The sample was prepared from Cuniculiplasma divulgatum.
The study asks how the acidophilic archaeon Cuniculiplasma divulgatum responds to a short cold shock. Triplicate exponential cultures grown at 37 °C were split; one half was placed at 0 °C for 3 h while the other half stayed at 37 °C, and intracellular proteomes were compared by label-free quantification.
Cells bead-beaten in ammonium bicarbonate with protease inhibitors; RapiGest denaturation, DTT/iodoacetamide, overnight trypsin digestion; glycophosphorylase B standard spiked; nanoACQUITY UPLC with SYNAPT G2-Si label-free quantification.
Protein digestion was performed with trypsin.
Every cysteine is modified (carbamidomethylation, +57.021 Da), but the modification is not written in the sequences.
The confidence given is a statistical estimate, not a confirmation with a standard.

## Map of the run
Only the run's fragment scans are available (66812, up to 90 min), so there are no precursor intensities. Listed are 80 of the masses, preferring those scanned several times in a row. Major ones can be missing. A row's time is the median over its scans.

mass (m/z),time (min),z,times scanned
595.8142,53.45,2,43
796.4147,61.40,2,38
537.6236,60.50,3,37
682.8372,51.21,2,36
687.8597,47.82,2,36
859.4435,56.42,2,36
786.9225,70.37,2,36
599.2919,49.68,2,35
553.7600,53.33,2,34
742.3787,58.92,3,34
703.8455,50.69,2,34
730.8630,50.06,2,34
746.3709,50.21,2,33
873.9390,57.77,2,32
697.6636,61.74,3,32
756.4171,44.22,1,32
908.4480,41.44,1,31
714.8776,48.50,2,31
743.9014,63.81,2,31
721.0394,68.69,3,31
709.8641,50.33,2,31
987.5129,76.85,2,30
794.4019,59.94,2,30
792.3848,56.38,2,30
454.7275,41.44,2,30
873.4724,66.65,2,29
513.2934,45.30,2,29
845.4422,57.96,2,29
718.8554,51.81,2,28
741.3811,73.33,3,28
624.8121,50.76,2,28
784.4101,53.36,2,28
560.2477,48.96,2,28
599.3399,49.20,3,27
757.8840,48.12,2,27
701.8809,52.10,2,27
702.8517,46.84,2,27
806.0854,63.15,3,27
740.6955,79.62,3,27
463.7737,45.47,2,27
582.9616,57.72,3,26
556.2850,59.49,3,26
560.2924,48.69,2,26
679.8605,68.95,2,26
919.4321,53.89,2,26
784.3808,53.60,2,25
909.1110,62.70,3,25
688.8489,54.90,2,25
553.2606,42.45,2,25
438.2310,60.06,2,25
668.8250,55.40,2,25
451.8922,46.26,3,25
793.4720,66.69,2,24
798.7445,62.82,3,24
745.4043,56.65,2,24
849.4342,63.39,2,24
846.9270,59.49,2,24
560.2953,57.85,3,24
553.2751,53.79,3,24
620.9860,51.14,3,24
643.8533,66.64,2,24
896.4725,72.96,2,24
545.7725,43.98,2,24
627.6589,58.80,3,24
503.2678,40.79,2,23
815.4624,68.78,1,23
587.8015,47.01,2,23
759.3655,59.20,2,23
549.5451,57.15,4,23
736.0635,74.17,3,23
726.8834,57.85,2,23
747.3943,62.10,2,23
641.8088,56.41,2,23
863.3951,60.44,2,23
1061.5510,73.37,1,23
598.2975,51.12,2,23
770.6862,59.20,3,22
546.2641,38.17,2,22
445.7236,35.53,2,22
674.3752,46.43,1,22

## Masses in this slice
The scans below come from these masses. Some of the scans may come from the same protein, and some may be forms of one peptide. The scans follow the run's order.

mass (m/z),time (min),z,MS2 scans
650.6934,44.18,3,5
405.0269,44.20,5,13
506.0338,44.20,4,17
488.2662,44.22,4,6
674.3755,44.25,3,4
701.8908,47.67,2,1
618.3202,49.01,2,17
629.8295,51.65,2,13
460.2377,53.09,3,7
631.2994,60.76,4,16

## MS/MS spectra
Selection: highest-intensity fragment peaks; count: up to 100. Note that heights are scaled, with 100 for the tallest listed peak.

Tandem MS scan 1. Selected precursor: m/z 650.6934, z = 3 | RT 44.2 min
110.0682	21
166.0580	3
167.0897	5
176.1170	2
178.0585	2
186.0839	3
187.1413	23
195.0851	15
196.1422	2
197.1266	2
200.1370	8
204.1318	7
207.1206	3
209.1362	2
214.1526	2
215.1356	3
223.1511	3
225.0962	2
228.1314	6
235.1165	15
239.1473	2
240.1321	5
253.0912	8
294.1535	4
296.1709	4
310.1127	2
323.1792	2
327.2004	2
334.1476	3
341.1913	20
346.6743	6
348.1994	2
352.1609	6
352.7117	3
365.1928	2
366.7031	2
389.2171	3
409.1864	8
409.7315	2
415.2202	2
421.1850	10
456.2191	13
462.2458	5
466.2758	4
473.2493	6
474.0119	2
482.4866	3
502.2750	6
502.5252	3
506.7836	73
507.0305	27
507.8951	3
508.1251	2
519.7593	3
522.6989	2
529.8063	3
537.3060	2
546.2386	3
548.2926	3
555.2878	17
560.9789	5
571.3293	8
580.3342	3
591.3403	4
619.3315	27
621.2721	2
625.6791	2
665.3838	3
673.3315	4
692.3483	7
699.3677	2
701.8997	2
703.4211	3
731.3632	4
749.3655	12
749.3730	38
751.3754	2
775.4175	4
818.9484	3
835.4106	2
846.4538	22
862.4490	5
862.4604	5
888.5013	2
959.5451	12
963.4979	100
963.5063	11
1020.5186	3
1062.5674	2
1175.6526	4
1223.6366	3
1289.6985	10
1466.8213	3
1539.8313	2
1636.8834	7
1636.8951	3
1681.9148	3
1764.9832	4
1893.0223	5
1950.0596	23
Putative peptide: GQKPHINLVTIGHVDHGK
Match confidence: 99%
Explained peaks: 204.13: y2 +GK | 341.19: y3 +H | 456.22: y4 +D | 555.29: y5 +V | 692.35: y6 +H | 346.67: y6 2+ | 749.37: y7 +G | 862.45: y8 +I | 963.50: y9 +T | 1062.57: y10 +V | 1175.65: y11 +L | 1289.70: y12 +N | 701.90: y13 2+ +I | 1539.83: y14 +H | 1636.90: y15 +P | 818.95: y15 2+ | 1764.98: y16 +K | 1893.02: y17 +Q | 186.08: b2 +GQ | 548.29: b5 +KPH | 775.42: b7 +IN | 888.50: b8 +L | 323.18: y3-H2O | 731.36: y7-H2O | 473.25: y9-H2O 2+ | 296.17: b3-H2O | 1950.06: precursor | 294.15: GHV internal | 310.11: DHG internal | 327.20: NLV internal | 348.20: PHI internal | 352.16: HVD internal | 365.19: HIN internal | 462.25: PHIN internal

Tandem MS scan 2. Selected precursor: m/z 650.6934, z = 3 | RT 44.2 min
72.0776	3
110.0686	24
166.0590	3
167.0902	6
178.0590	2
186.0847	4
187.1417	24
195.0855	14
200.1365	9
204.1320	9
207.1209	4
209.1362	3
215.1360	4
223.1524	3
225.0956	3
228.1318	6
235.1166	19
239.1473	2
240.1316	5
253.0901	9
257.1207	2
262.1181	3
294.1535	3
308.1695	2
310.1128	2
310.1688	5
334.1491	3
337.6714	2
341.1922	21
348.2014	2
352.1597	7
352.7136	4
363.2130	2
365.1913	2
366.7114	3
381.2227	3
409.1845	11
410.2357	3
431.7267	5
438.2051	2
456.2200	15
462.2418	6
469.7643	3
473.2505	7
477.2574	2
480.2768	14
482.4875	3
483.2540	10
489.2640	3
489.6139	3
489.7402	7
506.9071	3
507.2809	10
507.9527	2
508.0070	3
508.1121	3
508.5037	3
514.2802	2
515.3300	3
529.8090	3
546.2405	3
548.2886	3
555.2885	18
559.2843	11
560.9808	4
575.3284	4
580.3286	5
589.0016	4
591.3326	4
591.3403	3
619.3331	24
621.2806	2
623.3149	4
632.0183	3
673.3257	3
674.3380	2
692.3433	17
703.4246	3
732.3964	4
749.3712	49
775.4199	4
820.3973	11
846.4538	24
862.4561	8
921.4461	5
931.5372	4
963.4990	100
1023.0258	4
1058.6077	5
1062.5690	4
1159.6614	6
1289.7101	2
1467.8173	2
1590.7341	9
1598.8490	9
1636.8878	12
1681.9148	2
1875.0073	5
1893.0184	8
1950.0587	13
The same precursor as scan 1 and at about the same time. Recurring here: scan 1's y6, y7, y8, y9, y10, y12, y15 and y17.
Putative peptide: GQKPHINLVTIGHVDHGK
Match confidence: 99%
Explained peaks: 204.13: y2 +GK | 341.19: y3 +H | 456.22: y4 +D | 555.29: y5 +V | 692.34: y6 +H | 749.37: y7 +G | 862.46: y8 +I | 431.73: y8 2+ | 963.50: y9 +T | 1062.57: y10 +V | 1289.71: y12 +NL | 1636.89: y15 +PHI | 589.00: y16 3+ +K | 1893.02: y17 +Q | 186.08: b2 +GQ | 548.29: b5 +KPH | 775.42: b7 +IN | 438.21: y4-H2O | 674.34: y6-H2O | 337.67: y6-H2O 2+ | 473.25: y9-H2O 2+ | 1875.01: y17-H2O | 1950.06: precursor | 195.09: GH internal | 225.10: DH-CO internal | 228.13: IN internal | 235.12: PH internal | 253.09: DH internal | 294.15: GHV internal | 308.17: IGH internal | 310.11: DHG internal | 348.20: PHI internal | 352.16: HVD internal | 363.21: KPH internal | 365.19: HIN internal | 409.18: GHVD internal | 462.24: PHIN internal | 575.33: PHINL internal | 110.07: imm. H

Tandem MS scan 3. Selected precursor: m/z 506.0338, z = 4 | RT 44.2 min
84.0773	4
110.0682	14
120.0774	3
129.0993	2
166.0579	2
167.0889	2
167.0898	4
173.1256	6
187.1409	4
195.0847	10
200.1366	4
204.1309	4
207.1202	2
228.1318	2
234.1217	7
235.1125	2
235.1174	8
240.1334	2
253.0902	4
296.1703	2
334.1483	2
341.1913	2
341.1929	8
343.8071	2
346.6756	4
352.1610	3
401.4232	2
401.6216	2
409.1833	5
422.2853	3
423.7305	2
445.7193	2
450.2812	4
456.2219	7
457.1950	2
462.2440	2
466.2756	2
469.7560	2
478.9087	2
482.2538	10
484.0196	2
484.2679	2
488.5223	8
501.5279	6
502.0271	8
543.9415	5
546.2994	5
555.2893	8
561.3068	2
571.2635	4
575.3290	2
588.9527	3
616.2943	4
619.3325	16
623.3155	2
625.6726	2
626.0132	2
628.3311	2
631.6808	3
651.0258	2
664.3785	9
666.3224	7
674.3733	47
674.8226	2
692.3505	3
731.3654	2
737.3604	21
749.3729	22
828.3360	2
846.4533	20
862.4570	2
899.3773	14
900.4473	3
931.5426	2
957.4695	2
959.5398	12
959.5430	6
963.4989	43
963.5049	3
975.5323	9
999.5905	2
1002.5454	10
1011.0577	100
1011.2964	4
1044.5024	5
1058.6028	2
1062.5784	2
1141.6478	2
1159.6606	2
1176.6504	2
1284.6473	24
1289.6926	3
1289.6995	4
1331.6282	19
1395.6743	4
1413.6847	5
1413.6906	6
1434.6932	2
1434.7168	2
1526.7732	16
Relative to scan 1, this peptide measures about 71.05 Da heavier. Recurring here: scan 1's y5, y6, y6 2+, y7, y8, y9, y10 and y12. Moved by the same mass: scan 1's b5 to 619.33 (b6 here), b7 to 846.45 (b8 here), b8 to 959.54 (b9 here).
Putative peptide: AGQKPHINLVTIGHVDHGK
Match confidence: 99%
Explained peaks: 204.13: y2 +GK | 341.19: y3 +H | 456.22: y4 +D | 555.29: y5 +V | 692.35: y6 +H | 346.68: y6 2+ | 749.37: y7 +G | 862.46: y8 +I | 963.50: y9 +T | 482.25: y9 2+ | 1062.58: y10 +V | 1289.70: y12 +NL | 546.30: y15 3+ +PHI | 631.68: y17 3+ +QK | 975.53: y18 2+ +G | 619.33: b6 | 846.45: b8 +IN | 423.73: b8 2+ | 959.54: b9 +L | 1058.60: b10 +V | 1159.66: b11 +T | 625.67: b18 3+ | 731.37: y7-H2O | 1141.65: b11-H2O | 931.54: a9 | 501.53: precursor-H2O 4+ | 674.37: precursor 3+ | 1011.06: precursor 2+ | 352.16: HVD internal | 409.18: GHVD internal | 462.24: PHIN internal | 575.33: PHINL internal

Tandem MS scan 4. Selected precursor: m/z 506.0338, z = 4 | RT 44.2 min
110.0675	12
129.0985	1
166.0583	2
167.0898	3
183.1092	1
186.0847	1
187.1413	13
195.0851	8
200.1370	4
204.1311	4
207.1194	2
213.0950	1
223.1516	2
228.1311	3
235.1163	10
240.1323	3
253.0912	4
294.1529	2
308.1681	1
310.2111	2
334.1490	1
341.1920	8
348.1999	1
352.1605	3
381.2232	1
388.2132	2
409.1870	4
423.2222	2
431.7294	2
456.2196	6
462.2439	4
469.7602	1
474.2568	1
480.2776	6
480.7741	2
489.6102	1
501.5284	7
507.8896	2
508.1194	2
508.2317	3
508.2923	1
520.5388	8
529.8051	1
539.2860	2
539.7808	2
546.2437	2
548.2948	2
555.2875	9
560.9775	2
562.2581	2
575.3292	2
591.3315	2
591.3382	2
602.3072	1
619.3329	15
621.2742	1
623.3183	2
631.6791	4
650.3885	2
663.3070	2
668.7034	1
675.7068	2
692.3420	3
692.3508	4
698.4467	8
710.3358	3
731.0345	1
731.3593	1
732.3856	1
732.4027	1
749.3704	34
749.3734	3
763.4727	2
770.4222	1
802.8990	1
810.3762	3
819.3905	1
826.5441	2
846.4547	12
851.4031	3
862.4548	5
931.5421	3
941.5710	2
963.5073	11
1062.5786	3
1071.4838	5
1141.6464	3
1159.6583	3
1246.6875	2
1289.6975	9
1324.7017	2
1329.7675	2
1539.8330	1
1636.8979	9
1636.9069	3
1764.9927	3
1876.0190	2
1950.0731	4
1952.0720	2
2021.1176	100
The same precursor as scan 3 and at about the same time. The peaks in common include scan 3's y5, y6, y7, y8, y9, y10, y12 and y17 3+.
Putative peptide: AGQKPHINLVTIGHVDHGK
Match confidence: 99%
Explained peaks: 204.13: y2 +GK | 341.19: y3 +H | 456.22: y4 +D | 555.29: y5 +V | 692.35: y6 +H | 749.37: y7 +G | 862.45: y8 +I | 431.73: y8 2+ | 963.51: y9 +T | 1062.58: y10 +V | 1289.70: y12 +NL | 1539.83: y14 +HI | 770.42: y14 2+ | 1636.90: y15 +P | 1764.99: y16 +K | 631.68: y17 3+ +Q | 1950.07: y18 +G | 619.33: b6 | 732.40: b7 +I | 846.45: b8 +N | 480.28: b9 2+ +L | 529.81: b10 2+ +V | 1159.66: b11 +T | 1329.77: b13 +IG | 489.61: b14 3+ +H | 560.98: b16 3+ +VD | 731.36: y7-H2O | 423.22: y8-NH3 2+ | 1876.02: y17-NH3 | 602.31: b6-NH3 | 1141.65: b11-H2O | 591.34: a6 | 501.53: precursor-H2O 4+ | 352.16: HVD internal | 462.24: PHIN internal | 575.33: PHINL internal

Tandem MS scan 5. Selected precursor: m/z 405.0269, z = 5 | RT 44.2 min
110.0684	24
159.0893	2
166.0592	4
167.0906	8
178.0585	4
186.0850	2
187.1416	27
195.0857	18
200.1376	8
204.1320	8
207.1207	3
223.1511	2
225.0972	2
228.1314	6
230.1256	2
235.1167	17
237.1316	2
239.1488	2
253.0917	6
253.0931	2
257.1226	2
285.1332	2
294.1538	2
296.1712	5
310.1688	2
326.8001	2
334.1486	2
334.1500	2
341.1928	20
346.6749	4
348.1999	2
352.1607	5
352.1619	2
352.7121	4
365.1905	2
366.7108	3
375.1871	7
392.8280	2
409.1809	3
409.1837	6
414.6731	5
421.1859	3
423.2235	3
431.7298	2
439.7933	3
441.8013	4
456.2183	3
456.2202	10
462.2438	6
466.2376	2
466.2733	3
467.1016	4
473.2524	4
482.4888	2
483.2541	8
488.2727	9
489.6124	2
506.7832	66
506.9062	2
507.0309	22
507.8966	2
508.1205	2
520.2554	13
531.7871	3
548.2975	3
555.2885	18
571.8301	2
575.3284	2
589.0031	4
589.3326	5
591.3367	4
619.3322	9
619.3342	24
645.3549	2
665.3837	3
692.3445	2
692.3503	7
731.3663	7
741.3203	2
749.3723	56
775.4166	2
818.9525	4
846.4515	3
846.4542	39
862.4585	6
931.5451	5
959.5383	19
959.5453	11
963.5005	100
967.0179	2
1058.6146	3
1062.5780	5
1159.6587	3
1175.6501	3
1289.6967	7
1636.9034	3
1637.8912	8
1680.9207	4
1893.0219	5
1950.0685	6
The same neutral mass as scan 3, in a different charge state and at about the same time. The peaks in common include scan 3's y5, y6, y6 2+, y7, y8, y9, y10 and y12.
Putative peptide: AGQKPHINLVTIGHVDHGK
Match confidence: 99%
Explained peaks: 204.13: y2 +GK | 341.19: y3 +H | 456.22: y4 +D | 555.29: y5 +V | 692.35: y6 +H | 346.67: y6 2+ | 749.37: y7 +G | 375.19: y7 2+ | 862.46: y8 +I | 431.73: y8 2+ | 963.50: y9 +T | 1062.58: y10 +V | 531.79: y10 2+ | 1175.65: y11 +L | 1289.70: y12 +N | 645.35: y12 2+ | 1636.90: y15 +PHI | 818.95: y15 2+ | 589.00: y16 3+ +K | 1893.02: y17 +Q | 1950.07: y18 +G | 257.12: b3 +AGQ | 619.33: b6 +KPH | 310.17: b6 2+ | 366.71: b7 2+ +I | 846.45: b8 +N | 959.55: b9 +L | 1058.61: b10 +V | 1159.66: b11 +T | 665.38: b13 2+ +IG | 489.61: b14 3+ +H | 1680.92: b16 +VD | 731.37: y7-H2O | 423.22: y8-NH3 2+ | 473.25: y9-H2O 2+ | 967.02: y18-NH3 2+ | 571.83: b11-NH3 2+ | 591.34: a6 | 931.55: a9 | 195.09: GH internal | 225.10: DH-CO internal | 235.12: PH internal | 253.09: DH internal | 294.15: GHV internal | 352.16: HVD internal | 365.19: HIN internal | 409.18: GHVD internal | 462.24: PHIN internal | 575.33: PHINL internal | 110.07: imm. H | 589.33: y16 3+ isotope

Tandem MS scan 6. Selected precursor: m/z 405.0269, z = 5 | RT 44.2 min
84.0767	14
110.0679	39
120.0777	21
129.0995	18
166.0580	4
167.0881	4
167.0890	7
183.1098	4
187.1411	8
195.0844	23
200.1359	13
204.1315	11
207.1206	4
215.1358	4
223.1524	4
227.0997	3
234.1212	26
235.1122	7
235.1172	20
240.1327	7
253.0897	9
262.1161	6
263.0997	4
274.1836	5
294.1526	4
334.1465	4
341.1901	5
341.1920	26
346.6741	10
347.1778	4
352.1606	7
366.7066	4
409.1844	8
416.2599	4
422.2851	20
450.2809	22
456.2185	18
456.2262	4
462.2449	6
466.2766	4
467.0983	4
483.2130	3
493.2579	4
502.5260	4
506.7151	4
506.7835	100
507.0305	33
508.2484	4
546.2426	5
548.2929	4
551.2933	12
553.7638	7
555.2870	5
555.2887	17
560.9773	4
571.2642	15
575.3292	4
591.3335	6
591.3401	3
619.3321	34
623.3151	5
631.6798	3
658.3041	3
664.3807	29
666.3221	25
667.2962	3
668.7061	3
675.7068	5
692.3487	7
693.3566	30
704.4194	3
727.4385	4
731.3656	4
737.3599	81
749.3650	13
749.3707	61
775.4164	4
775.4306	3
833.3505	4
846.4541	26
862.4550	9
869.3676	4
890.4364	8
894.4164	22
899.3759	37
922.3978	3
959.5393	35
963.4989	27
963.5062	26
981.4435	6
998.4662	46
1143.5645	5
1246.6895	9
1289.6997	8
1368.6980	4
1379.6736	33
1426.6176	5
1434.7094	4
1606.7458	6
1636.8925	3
The same precursor as scan 5 and at about the same time. Shared peaks include that scan's y5, y6, y6 2+, y7, y8, y9, y12 and y15.
Putative peptide: AGQKPHINLVTIGHVDHGK
Match confidence: 99%
Explained peaks: 204.13: y2 +GK | 341.19: y3 +H | 456.22: y4 +D | 555.29: y5 +V | 692.35: y6 +H | 346.67: y6 2+ | 749.37: y7 +G | 862.46: y8 +I | 963.50: y9 +T | 1289.70: y12 +NLV | 1636.89: y15 +PHI | 631.68: y17 3+ +QK | 619.33: b6 | 366.71: b7 2+ +I | 846.45: b8 +N | 959.54: b9 +L | 560.98: b16 3+ | 731.37: y7-H2O | 591.33: a6 | 352.16: HVD internal | 409.18: GHVD internal | 462.24: PHIN internal | 575.33: PHINL internal | 347.18: y6 2+ isotope

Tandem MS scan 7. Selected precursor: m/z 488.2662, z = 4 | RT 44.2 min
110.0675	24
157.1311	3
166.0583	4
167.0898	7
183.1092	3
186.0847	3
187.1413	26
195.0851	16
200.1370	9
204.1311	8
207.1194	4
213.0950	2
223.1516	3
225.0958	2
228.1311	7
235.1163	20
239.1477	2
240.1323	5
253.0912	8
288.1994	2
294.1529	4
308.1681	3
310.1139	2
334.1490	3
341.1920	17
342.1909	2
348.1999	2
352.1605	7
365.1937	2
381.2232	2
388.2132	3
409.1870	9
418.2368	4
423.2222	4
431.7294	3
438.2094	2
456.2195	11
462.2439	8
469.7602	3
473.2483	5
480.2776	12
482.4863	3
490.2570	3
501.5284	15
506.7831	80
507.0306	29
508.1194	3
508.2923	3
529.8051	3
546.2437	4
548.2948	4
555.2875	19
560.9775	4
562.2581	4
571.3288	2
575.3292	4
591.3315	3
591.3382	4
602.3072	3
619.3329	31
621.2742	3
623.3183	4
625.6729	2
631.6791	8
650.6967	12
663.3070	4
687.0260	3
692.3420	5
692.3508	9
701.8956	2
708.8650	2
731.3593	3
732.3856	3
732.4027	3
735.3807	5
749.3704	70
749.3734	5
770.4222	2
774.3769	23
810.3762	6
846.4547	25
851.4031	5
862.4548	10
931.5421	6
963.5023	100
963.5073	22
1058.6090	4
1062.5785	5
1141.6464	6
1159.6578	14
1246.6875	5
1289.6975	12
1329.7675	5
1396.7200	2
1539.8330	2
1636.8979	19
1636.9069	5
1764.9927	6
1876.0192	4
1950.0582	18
The same neutral mass as scan 1, at another charge and at about the same time. The peaks in common include scan 1's y8, y9, y10, y12, y13 2+, y14, y15 and y16.
Putative peptide: GQKPHINLVTIGHVDHGK
Match confidence: 90%
Explained peaks: 204.13: y2 +GK | 341.19: y3 +H | 456.22: y4 +D | 555.29: y5 +V | 692.35: y6 +H | 749.37: y7 +G | 862.45: y8 +I | 431.73: y8 2+ | 963.50: y9 +T | 1062.58: y10 +V | 1289.70: y12 +NL | 701.90: y13 2+ +I | 1539.83: y14 +H | 770.42: y14 2+ | 1636.90: y15 +P | 1764.99: y16 +K | 631.68: y17 3+ +Q | 186.08: b2 +GQ | 548.29: b5 +KPH | 388.21: b7 2+ +IN | 438.21: y4-H2O | 731.36: y7-H2O | 423.22: y8-NH3 2+ | 473.25: y9-H2O 2+ | 1876.02: y17-NH3 | 650.70: precursor 3+ | 1950.06: precursor | 310.11: DHG internal | 348.20: PHI internal | 352.16: HVD internal | 365.19: HIN internal | 462.24: PHIN internal | 575.33: PHINL internal

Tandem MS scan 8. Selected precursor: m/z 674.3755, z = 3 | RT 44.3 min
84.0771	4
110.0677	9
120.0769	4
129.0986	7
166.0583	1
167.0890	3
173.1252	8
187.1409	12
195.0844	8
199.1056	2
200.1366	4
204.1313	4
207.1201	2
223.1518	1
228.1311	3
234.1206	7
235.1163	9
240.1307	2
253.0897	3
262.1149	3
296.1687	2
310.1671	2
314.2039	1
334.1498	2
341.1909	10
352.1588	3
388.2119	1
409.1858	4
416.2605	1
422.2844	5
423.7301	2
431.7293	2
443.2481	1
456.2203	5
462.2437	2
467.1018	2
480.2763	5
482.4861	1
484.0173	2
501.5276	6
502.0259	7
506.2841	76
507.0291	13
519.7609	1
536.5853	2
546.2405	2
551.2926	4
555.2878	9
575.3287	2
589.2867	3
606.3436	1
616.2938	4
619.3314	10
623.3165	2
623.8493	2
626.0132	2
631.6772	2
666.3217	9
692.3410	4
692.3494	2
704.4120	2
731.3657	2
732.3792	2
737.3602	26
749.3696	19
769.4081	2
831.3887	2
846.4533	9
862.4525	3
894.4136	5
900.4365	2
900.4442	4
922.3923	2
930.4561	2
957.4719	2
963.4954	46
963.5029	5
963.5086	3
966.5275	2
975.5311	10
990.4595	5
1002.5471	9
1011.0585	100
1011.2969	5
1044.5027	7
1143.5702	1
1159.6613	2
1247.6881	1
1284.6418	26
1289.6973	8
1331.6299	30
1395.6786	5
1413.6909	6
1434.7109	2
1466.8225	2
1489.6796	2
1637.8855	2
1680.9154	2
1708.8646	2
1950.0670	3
The same neutral mass as scan 3, at another charge and at about the same time. Shared peaks include that scan's y4, y5, y6, y7, y8, y9, y12 and y18 2+.
Putative peptide: AGQKPHINLVTIGHVDHGK
Match confidence: 99%
Explained peaks: 204.13: y2 +GK | 341.19: y3 +H | 456.22: y4 +D | 555.29: y5 +V | 692.35: y6 +H | 749.37: y7 +G | 862.45: y8 +I | 431.73: y8 2+ | 963.50: y9 +T | 1289.70: y12 +NLV | 1950.07: y18 | 975.53: y18 2+ | 619.33: b6 | 310.17: b6 2+ | 846.45: b8 +IN | 423.73: b8 2+ | 480.28: b9 2+ +L | 1159.66: b11 +VT | 1466.82: b14 +IGH | 1680.92: b16 +VD | 731.37: y7-H2O | 966.53: y18-H2O 2+ | 1011.06: precursor 2+

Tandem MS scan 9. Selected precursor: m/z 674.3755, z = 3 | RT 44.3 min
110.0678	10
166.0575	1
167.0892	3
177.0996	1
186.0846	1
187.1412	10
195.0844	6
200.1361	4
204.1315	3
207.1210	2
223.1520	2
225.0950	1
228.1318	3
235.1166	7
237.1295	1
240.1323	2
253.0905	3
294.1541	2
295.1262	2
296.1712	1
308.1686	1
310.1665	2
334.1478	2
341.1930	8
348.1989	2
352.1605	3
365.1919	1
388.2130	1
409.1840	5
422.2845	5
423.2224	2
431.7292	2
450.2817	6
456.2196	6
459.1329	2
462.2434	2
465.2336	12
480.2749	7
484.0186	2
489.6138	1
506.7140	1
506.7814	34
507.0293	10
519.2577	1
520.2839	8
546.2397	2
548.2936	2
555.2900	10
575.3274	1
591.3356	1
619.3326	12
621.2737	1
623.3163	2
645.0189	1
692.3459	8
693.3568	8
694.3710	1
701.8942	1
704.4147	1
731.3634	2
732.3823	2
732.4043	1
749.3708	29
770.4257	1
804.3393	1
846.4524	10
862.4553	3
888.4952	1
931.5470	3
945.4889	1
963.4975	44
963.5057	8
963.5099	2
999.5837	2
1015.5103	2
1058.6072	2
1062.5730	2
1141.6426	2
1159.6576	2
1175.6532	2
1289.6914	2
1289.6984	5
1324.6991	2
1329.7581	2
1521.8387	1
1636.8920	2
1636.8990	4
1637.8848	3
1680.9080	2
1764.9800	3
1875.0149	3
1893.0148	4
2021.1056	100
Same precursor as scan 8 and at about the same time. Shared peaks include scan 8's y4, y5, y6, y7, y8, y8 2+, y9 and y12.
Putative peptide: AGQKPHINLVTIGHVDHGK
Match confidence: 99%
Explained peaks: 204.13: y2 +GK | 341.19: y3 +H | 456.22: y4 +D | 555.29: y5 +V | 692.35: y6 +H | 749.37: y7 +G | 862.46: y8 +I | 431.73: y8 2+ | 963.50: y9 +T | 1062.57: y10 +V | 1175.65: y11 +L | 1289.70: y12 +N | 701.89: y13 2+ +I | 770.43: y14 2+ +H | 1636.89: y15 +P | 1764.98: y16 +K | 1893.01: y17 +Q | 619.33: b6 | 310.17: b6 2+ | 732.40: b7 +I | 846.45: b8 +N | 480.27: b9 2+ +L | 1058.61: b10 +V | 1159.66: b11 +T | 1329.76: b13 +IG | 1680.91: b16 +HVD | 1875.01: b18 +HG | 731.36: y7-H2O | 423.22: y8-NH3 2+ | 945.49: y9-H2O | 1521.84: y14-H2O | 1141.64: b11-H2O | 591.34: a6 | 704.41: a7 | 2021.11: precursor | 294.15: GHV internal | 352.16: HVD internal | 365.19: HIN internal | 409.18: GHVD internal | 462.24: PHIN internal | 575.33: PHINL internal | 1637.88: y15 isotope

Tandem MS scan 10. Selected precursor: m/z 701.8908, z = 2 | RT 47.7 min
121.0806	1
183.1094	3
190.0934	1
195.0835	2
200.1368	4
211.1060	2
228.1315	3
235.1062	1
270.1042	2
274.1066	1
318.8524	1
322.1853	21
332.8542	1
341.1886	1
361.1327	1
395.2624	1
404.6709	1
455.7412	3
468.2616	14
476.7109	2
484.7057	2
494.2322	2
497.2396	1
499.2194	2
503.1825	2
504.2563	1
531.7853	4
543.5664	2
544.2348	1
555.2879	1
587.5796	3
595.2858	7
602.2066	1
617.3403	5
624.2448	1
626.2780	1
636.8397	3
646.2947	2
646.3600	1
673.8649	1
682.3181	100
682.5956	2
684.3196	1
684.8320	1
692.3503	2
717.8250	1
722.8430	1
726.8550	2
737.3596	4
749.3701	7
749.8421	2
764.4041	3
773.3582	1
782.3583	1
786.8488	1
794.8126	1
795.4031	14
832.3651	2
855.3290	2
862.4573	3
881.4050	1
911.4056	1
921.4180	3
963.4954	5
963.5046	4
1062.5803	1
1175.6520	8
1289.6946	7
Relative to scan 7, this peptide measures about 547.27 Da lighter. Recurring here: scan 7's y3, y5, y6, y7, y8, y9 and y12.
Putative peptide: INLVTIGHVDHGK
Match confidence: 99%
Explained peaks: 341.19: y3 +HGK | 555.29: y5 +VD | 692.35: y6 +H | 749.37: y7 +G | 862.46: y8 +I | 963.50: y9 +T | 531.79: y10 2+ +V | 1175.65: y11 +L | 1289.69: y12 +N | 228.13: b2 +IN | 1062.58: b10 | 636.84: y12-NH3 2+ | 211.11: b2-NH3 | 200.14: a2

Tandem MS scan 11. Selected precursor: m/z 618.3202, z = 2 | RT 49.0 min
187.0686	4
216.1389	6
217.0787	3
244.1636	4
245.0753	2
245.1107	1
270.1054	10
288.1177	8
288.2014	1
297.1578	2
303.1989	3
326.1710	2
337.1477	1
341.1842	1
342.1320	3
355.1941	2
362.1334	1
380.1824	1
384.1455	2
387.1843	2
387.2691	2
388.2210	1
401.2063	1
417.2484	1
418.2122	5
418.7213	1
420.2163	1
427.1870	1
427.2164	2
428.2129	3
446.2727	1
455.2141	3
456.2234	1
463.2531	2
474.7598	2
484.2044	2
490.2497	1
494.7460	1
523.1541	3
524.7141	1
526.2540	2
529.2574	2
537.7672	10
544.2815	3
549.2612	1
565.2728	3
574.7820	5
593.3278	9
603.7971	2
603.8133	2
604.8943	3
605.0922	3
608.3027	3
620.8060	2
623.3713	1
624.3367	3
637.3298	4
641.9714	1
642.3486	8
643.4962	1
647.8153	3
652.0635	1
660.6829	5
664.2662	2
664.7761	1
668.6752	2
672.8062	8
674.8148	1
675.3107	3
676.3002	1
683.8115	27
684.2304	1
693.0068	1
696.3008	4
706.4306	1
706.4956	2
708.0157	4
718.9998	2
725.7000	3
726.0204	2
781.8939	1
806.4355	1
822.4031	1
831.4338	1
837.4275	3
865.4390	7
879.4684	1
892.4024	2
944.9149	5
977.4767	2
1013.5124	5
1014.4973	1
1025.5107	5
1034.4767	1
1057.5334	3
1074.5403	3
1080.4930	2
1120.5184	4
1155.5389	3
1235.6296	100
Putative peptide: not identified

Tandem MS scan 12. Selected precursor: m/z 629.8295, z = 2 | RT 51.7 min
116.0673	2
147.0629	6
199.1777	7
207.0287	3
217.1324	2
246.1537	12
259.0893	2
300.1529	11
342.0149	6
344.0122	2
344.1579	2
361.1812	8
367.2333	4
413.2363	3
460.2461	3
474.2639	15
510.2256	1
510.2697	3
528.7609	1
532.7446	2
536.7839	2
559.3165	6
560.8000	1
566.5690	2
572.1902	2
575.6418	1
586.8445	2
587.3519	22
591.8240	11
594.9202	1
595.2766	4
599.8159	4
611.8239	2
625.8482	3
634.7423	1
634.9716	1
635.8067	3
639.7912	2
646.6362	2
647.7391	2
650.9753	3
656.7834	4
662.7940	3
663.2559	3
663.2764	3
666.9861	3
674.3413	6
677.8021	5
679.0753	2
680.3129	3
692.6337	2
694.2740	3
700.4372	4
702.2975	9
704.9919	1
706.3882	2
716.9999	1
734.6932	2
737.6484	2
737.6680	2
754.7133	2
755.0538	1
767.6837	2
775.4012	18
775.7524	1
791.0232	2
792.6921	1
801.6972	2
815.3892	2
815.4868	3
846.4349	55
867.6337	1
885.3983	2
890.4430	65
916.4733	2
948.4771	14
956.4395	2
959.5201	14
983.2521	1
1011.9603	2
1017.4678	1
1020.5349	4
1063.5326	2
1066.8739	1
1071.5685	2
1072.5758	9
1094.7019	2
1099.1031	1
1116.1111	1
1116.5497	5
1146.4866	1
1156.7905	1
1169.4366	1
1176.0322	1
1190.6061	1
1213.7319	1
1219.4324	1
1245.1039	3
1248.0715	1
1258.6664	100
Putative peptide: EGLIATDVVADR
Match confidence: 90%
Explained peaks: 361.18: y3 +ADR | 460.25: y4 +V | 559.32: y5 +V | 674.34: y6 +D | 775.40: y7 +T | 846.43: y8 +A | 959.52: y9 +I | 300.15: b3 +EGL | 413.24: b4 +I | 344.16: y3-NH3

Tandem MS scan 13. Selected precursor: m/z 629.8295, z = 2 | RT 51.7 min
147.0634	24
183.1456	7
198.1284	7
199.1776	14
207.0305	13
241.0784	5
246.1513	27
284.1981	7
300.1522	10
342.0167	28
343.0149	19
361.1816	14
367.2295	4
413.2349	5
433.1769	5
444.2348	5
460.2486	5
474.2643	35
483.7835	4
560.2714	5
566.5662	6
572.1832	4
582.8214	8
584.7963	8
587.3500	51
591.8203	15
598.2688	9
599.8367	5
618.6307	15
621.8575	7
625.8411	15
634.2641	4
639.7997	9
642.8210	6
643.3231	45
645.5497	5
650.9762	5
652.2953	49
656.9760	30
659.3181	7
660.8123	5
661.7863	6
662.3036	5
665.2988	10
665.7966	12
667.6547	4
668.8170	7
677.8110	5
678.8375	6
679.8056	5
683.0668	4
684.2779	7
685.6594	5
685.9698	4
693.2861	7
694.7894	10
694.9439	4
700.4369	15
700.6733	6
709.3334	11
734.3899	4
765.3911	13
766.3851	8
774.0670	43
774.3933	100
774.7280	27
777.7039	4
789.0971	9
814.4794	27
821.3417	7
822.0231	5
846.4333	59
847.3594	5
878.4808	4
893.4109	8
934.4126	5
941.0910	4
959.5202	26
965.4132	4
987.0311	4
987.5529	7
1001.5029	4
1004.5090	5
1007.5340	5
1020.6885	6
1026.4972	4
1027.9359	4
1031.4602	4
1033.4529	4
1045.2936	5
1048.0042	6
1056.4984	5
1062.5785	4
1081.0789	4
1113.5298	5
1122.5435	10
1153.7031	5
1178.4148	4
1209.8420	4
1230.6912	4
Same precursor as scan 12 and at about the same time. The peaks in common include scan 12's b3, b4, y3, y4, y8 and y9.
Putative peptide: EGLIATDVVADR
Match confidence: 80%
Explained peaks: 361.18: y3 +ADR | 460.25: y4 +V | 846.43: y8 | 959.52: y9 +I | 300.15: b3 +EGL | 413.23: b4 +I

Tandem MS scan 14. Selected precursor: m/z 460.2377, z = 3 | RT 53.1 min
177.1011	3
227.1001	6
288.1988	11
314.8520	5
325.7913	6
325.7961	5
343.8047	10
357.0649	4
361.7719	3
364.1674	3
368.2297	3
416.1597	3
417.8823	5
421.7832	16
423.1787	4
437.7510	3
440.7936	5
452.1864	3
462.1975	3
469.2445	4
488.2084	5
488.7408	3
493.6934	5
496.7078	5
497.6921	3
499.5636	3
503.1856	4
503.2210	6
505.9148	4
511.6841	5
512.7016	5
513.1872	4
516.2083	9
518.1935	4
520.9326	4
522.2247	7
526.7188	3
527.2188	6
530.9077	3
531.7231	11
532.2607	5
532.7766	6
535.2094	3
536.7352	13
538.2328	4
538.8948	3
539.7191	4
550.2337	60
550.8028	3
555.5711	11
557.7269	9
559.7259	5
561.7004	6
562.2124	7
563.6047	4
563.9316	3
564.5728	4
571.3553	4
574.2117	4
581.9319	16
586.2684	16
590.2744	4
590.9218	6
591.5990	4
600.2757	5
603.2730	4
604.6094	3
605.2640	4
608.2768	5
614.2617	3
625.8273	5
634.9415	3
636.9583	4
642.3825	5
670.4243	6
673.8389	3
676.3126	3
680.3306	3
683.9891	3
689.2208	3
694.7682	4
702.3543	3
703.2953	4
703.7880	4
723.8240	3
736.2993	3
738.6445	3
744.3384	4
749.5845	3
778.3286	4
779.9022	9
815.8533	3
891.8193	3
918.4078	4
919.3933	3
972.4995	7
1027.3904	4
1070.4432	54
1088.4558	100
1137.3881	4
Putative peptide: MFKPETLEDIR
Match confidence: 90%
Explained peaks: 288.20: y2 +IR | 972.50: y8 | 550.80: y9 2+ +K | 488.74: b8 2+

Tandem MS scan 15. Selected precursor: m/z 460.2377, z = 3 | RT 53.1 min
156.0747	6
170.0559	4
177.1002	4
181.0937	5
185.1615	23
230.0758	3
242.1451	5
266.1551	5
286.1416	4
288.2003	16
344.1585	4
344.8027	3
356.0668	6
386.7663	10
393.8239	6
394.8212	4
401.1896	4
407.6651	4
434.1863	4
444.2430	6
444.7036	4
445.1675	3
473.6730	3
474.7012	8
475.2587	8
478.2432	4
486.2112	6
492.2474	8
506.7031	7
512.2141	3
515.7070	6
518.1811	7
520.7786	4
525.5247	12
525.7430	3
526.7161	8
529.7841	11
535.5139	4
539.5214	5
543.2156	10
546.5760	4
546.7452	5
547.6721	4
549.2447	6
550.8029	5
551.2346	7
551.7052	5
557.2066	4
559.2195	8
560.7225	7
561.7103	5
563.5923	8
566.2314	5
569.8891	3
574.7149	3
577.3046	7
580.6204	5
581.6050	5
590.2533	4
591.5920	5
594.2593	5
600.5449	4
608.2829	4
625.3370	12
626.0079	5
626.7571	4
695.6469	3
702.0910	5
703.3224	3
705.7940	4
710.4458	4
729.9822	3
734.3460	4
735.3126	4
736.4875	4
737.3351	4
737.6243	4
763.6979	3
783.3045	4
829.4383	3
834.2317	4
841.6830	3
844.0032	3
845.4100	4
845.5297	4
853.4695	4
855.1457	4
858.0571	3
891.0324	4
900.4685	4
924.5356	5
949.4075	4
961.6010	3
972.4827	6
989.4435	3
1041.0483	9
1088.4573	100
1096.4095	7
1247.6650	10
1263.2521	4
Same precursor as scan 14 and at about the same time. The peaks in common include scan 14's y2, y8 and y9 2+.
Putative peptide: MFKPETLEDIR
Match confidence: 90%
Explained peaks: 288.20: y2 +IR | 972.48: y8 | 550.80: y9 2+ +K | 1247.67: y10 +F | 734.35: b6 | 478.24: y8-NH3 2+ | 829.44: b7-H2O

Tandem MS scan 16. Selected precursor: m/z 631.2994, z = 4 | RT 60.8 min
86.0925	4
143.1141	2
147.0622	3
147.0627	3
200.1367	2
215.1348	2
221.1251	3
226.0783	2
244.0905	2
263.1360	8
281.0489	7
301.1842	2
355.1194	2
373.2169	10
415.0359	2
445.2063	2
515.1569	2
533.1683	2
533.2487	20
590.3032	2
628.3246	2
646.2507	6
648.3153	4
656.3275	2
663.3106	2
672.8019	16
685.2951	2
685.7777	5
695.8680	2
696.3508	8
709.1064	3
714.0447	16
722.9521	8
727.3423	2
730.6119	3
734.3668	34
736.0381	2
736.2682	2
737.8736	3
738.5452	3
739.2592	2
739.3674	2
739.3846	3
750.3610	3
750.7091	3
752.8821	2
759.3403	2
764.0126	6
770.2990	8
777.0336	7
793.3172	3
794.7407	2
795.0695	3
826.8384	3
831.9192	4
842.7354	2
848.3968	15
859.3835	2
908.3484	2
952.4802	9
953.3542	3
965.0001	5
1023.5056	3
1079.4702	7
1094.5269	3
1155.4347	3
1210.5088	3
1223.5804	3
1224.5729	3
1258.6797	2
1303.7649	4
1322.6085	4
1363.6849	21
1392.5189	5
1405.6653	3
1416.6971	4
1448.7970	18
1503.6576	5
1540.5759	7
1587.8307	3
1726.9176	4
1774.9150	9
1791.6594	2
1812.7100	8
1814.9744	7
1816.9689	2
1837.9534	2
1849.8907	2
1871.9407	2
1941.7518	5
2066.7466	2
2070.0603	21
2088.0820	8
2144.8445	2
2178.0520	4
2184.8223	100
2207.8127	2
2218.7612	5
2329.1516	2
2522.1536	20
Putative peptide: unassigned

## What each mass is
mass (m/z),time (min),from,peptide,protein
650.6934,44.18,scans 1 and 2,GQKPHINLVTIGHVDHGK,tuf
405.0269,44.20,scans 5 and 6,AGQKPHINLVTIGHVDHGK,tuf
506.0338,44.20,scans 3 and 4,AGQKPHINLVTIGHVDHGK,tuf
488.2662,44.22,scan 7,GQKPHINLVTIGHVDHGK,tuf
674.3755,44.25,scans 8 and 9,AGQKPHINLVTIGHVDHGK,tuf
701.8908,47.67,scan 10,INLVTIGHVDHGK,tuf
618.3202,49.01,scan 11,unassigned,-
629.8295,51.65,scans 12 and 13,EGLIATDVVADR,TrmB family transcriptional regulator (A0A1N5TG71)
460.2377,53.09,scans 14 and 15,MFKPETLEDIR,TrmB family transcriptional regulator (A0A1N5TG71)
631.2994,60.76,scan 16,unassigned,-

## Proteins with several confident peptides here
- Scans 1, 2, 3, 4, 5, 6, 7, 8, 9 and 10: 3 peptides of Elongation factor 1-alpha (tuf, A0A1N5VKZ6). These scans cover residues 2-20 of its 424 residues.
- Scans 12, 14 and 15: 2 peptides of TrmB family transcriptional regulator (CPM_0527, A0A1N5TG71). These scans cover residues 75-85 and 187-198 of its 241 residues. Scan 13 may belong here too.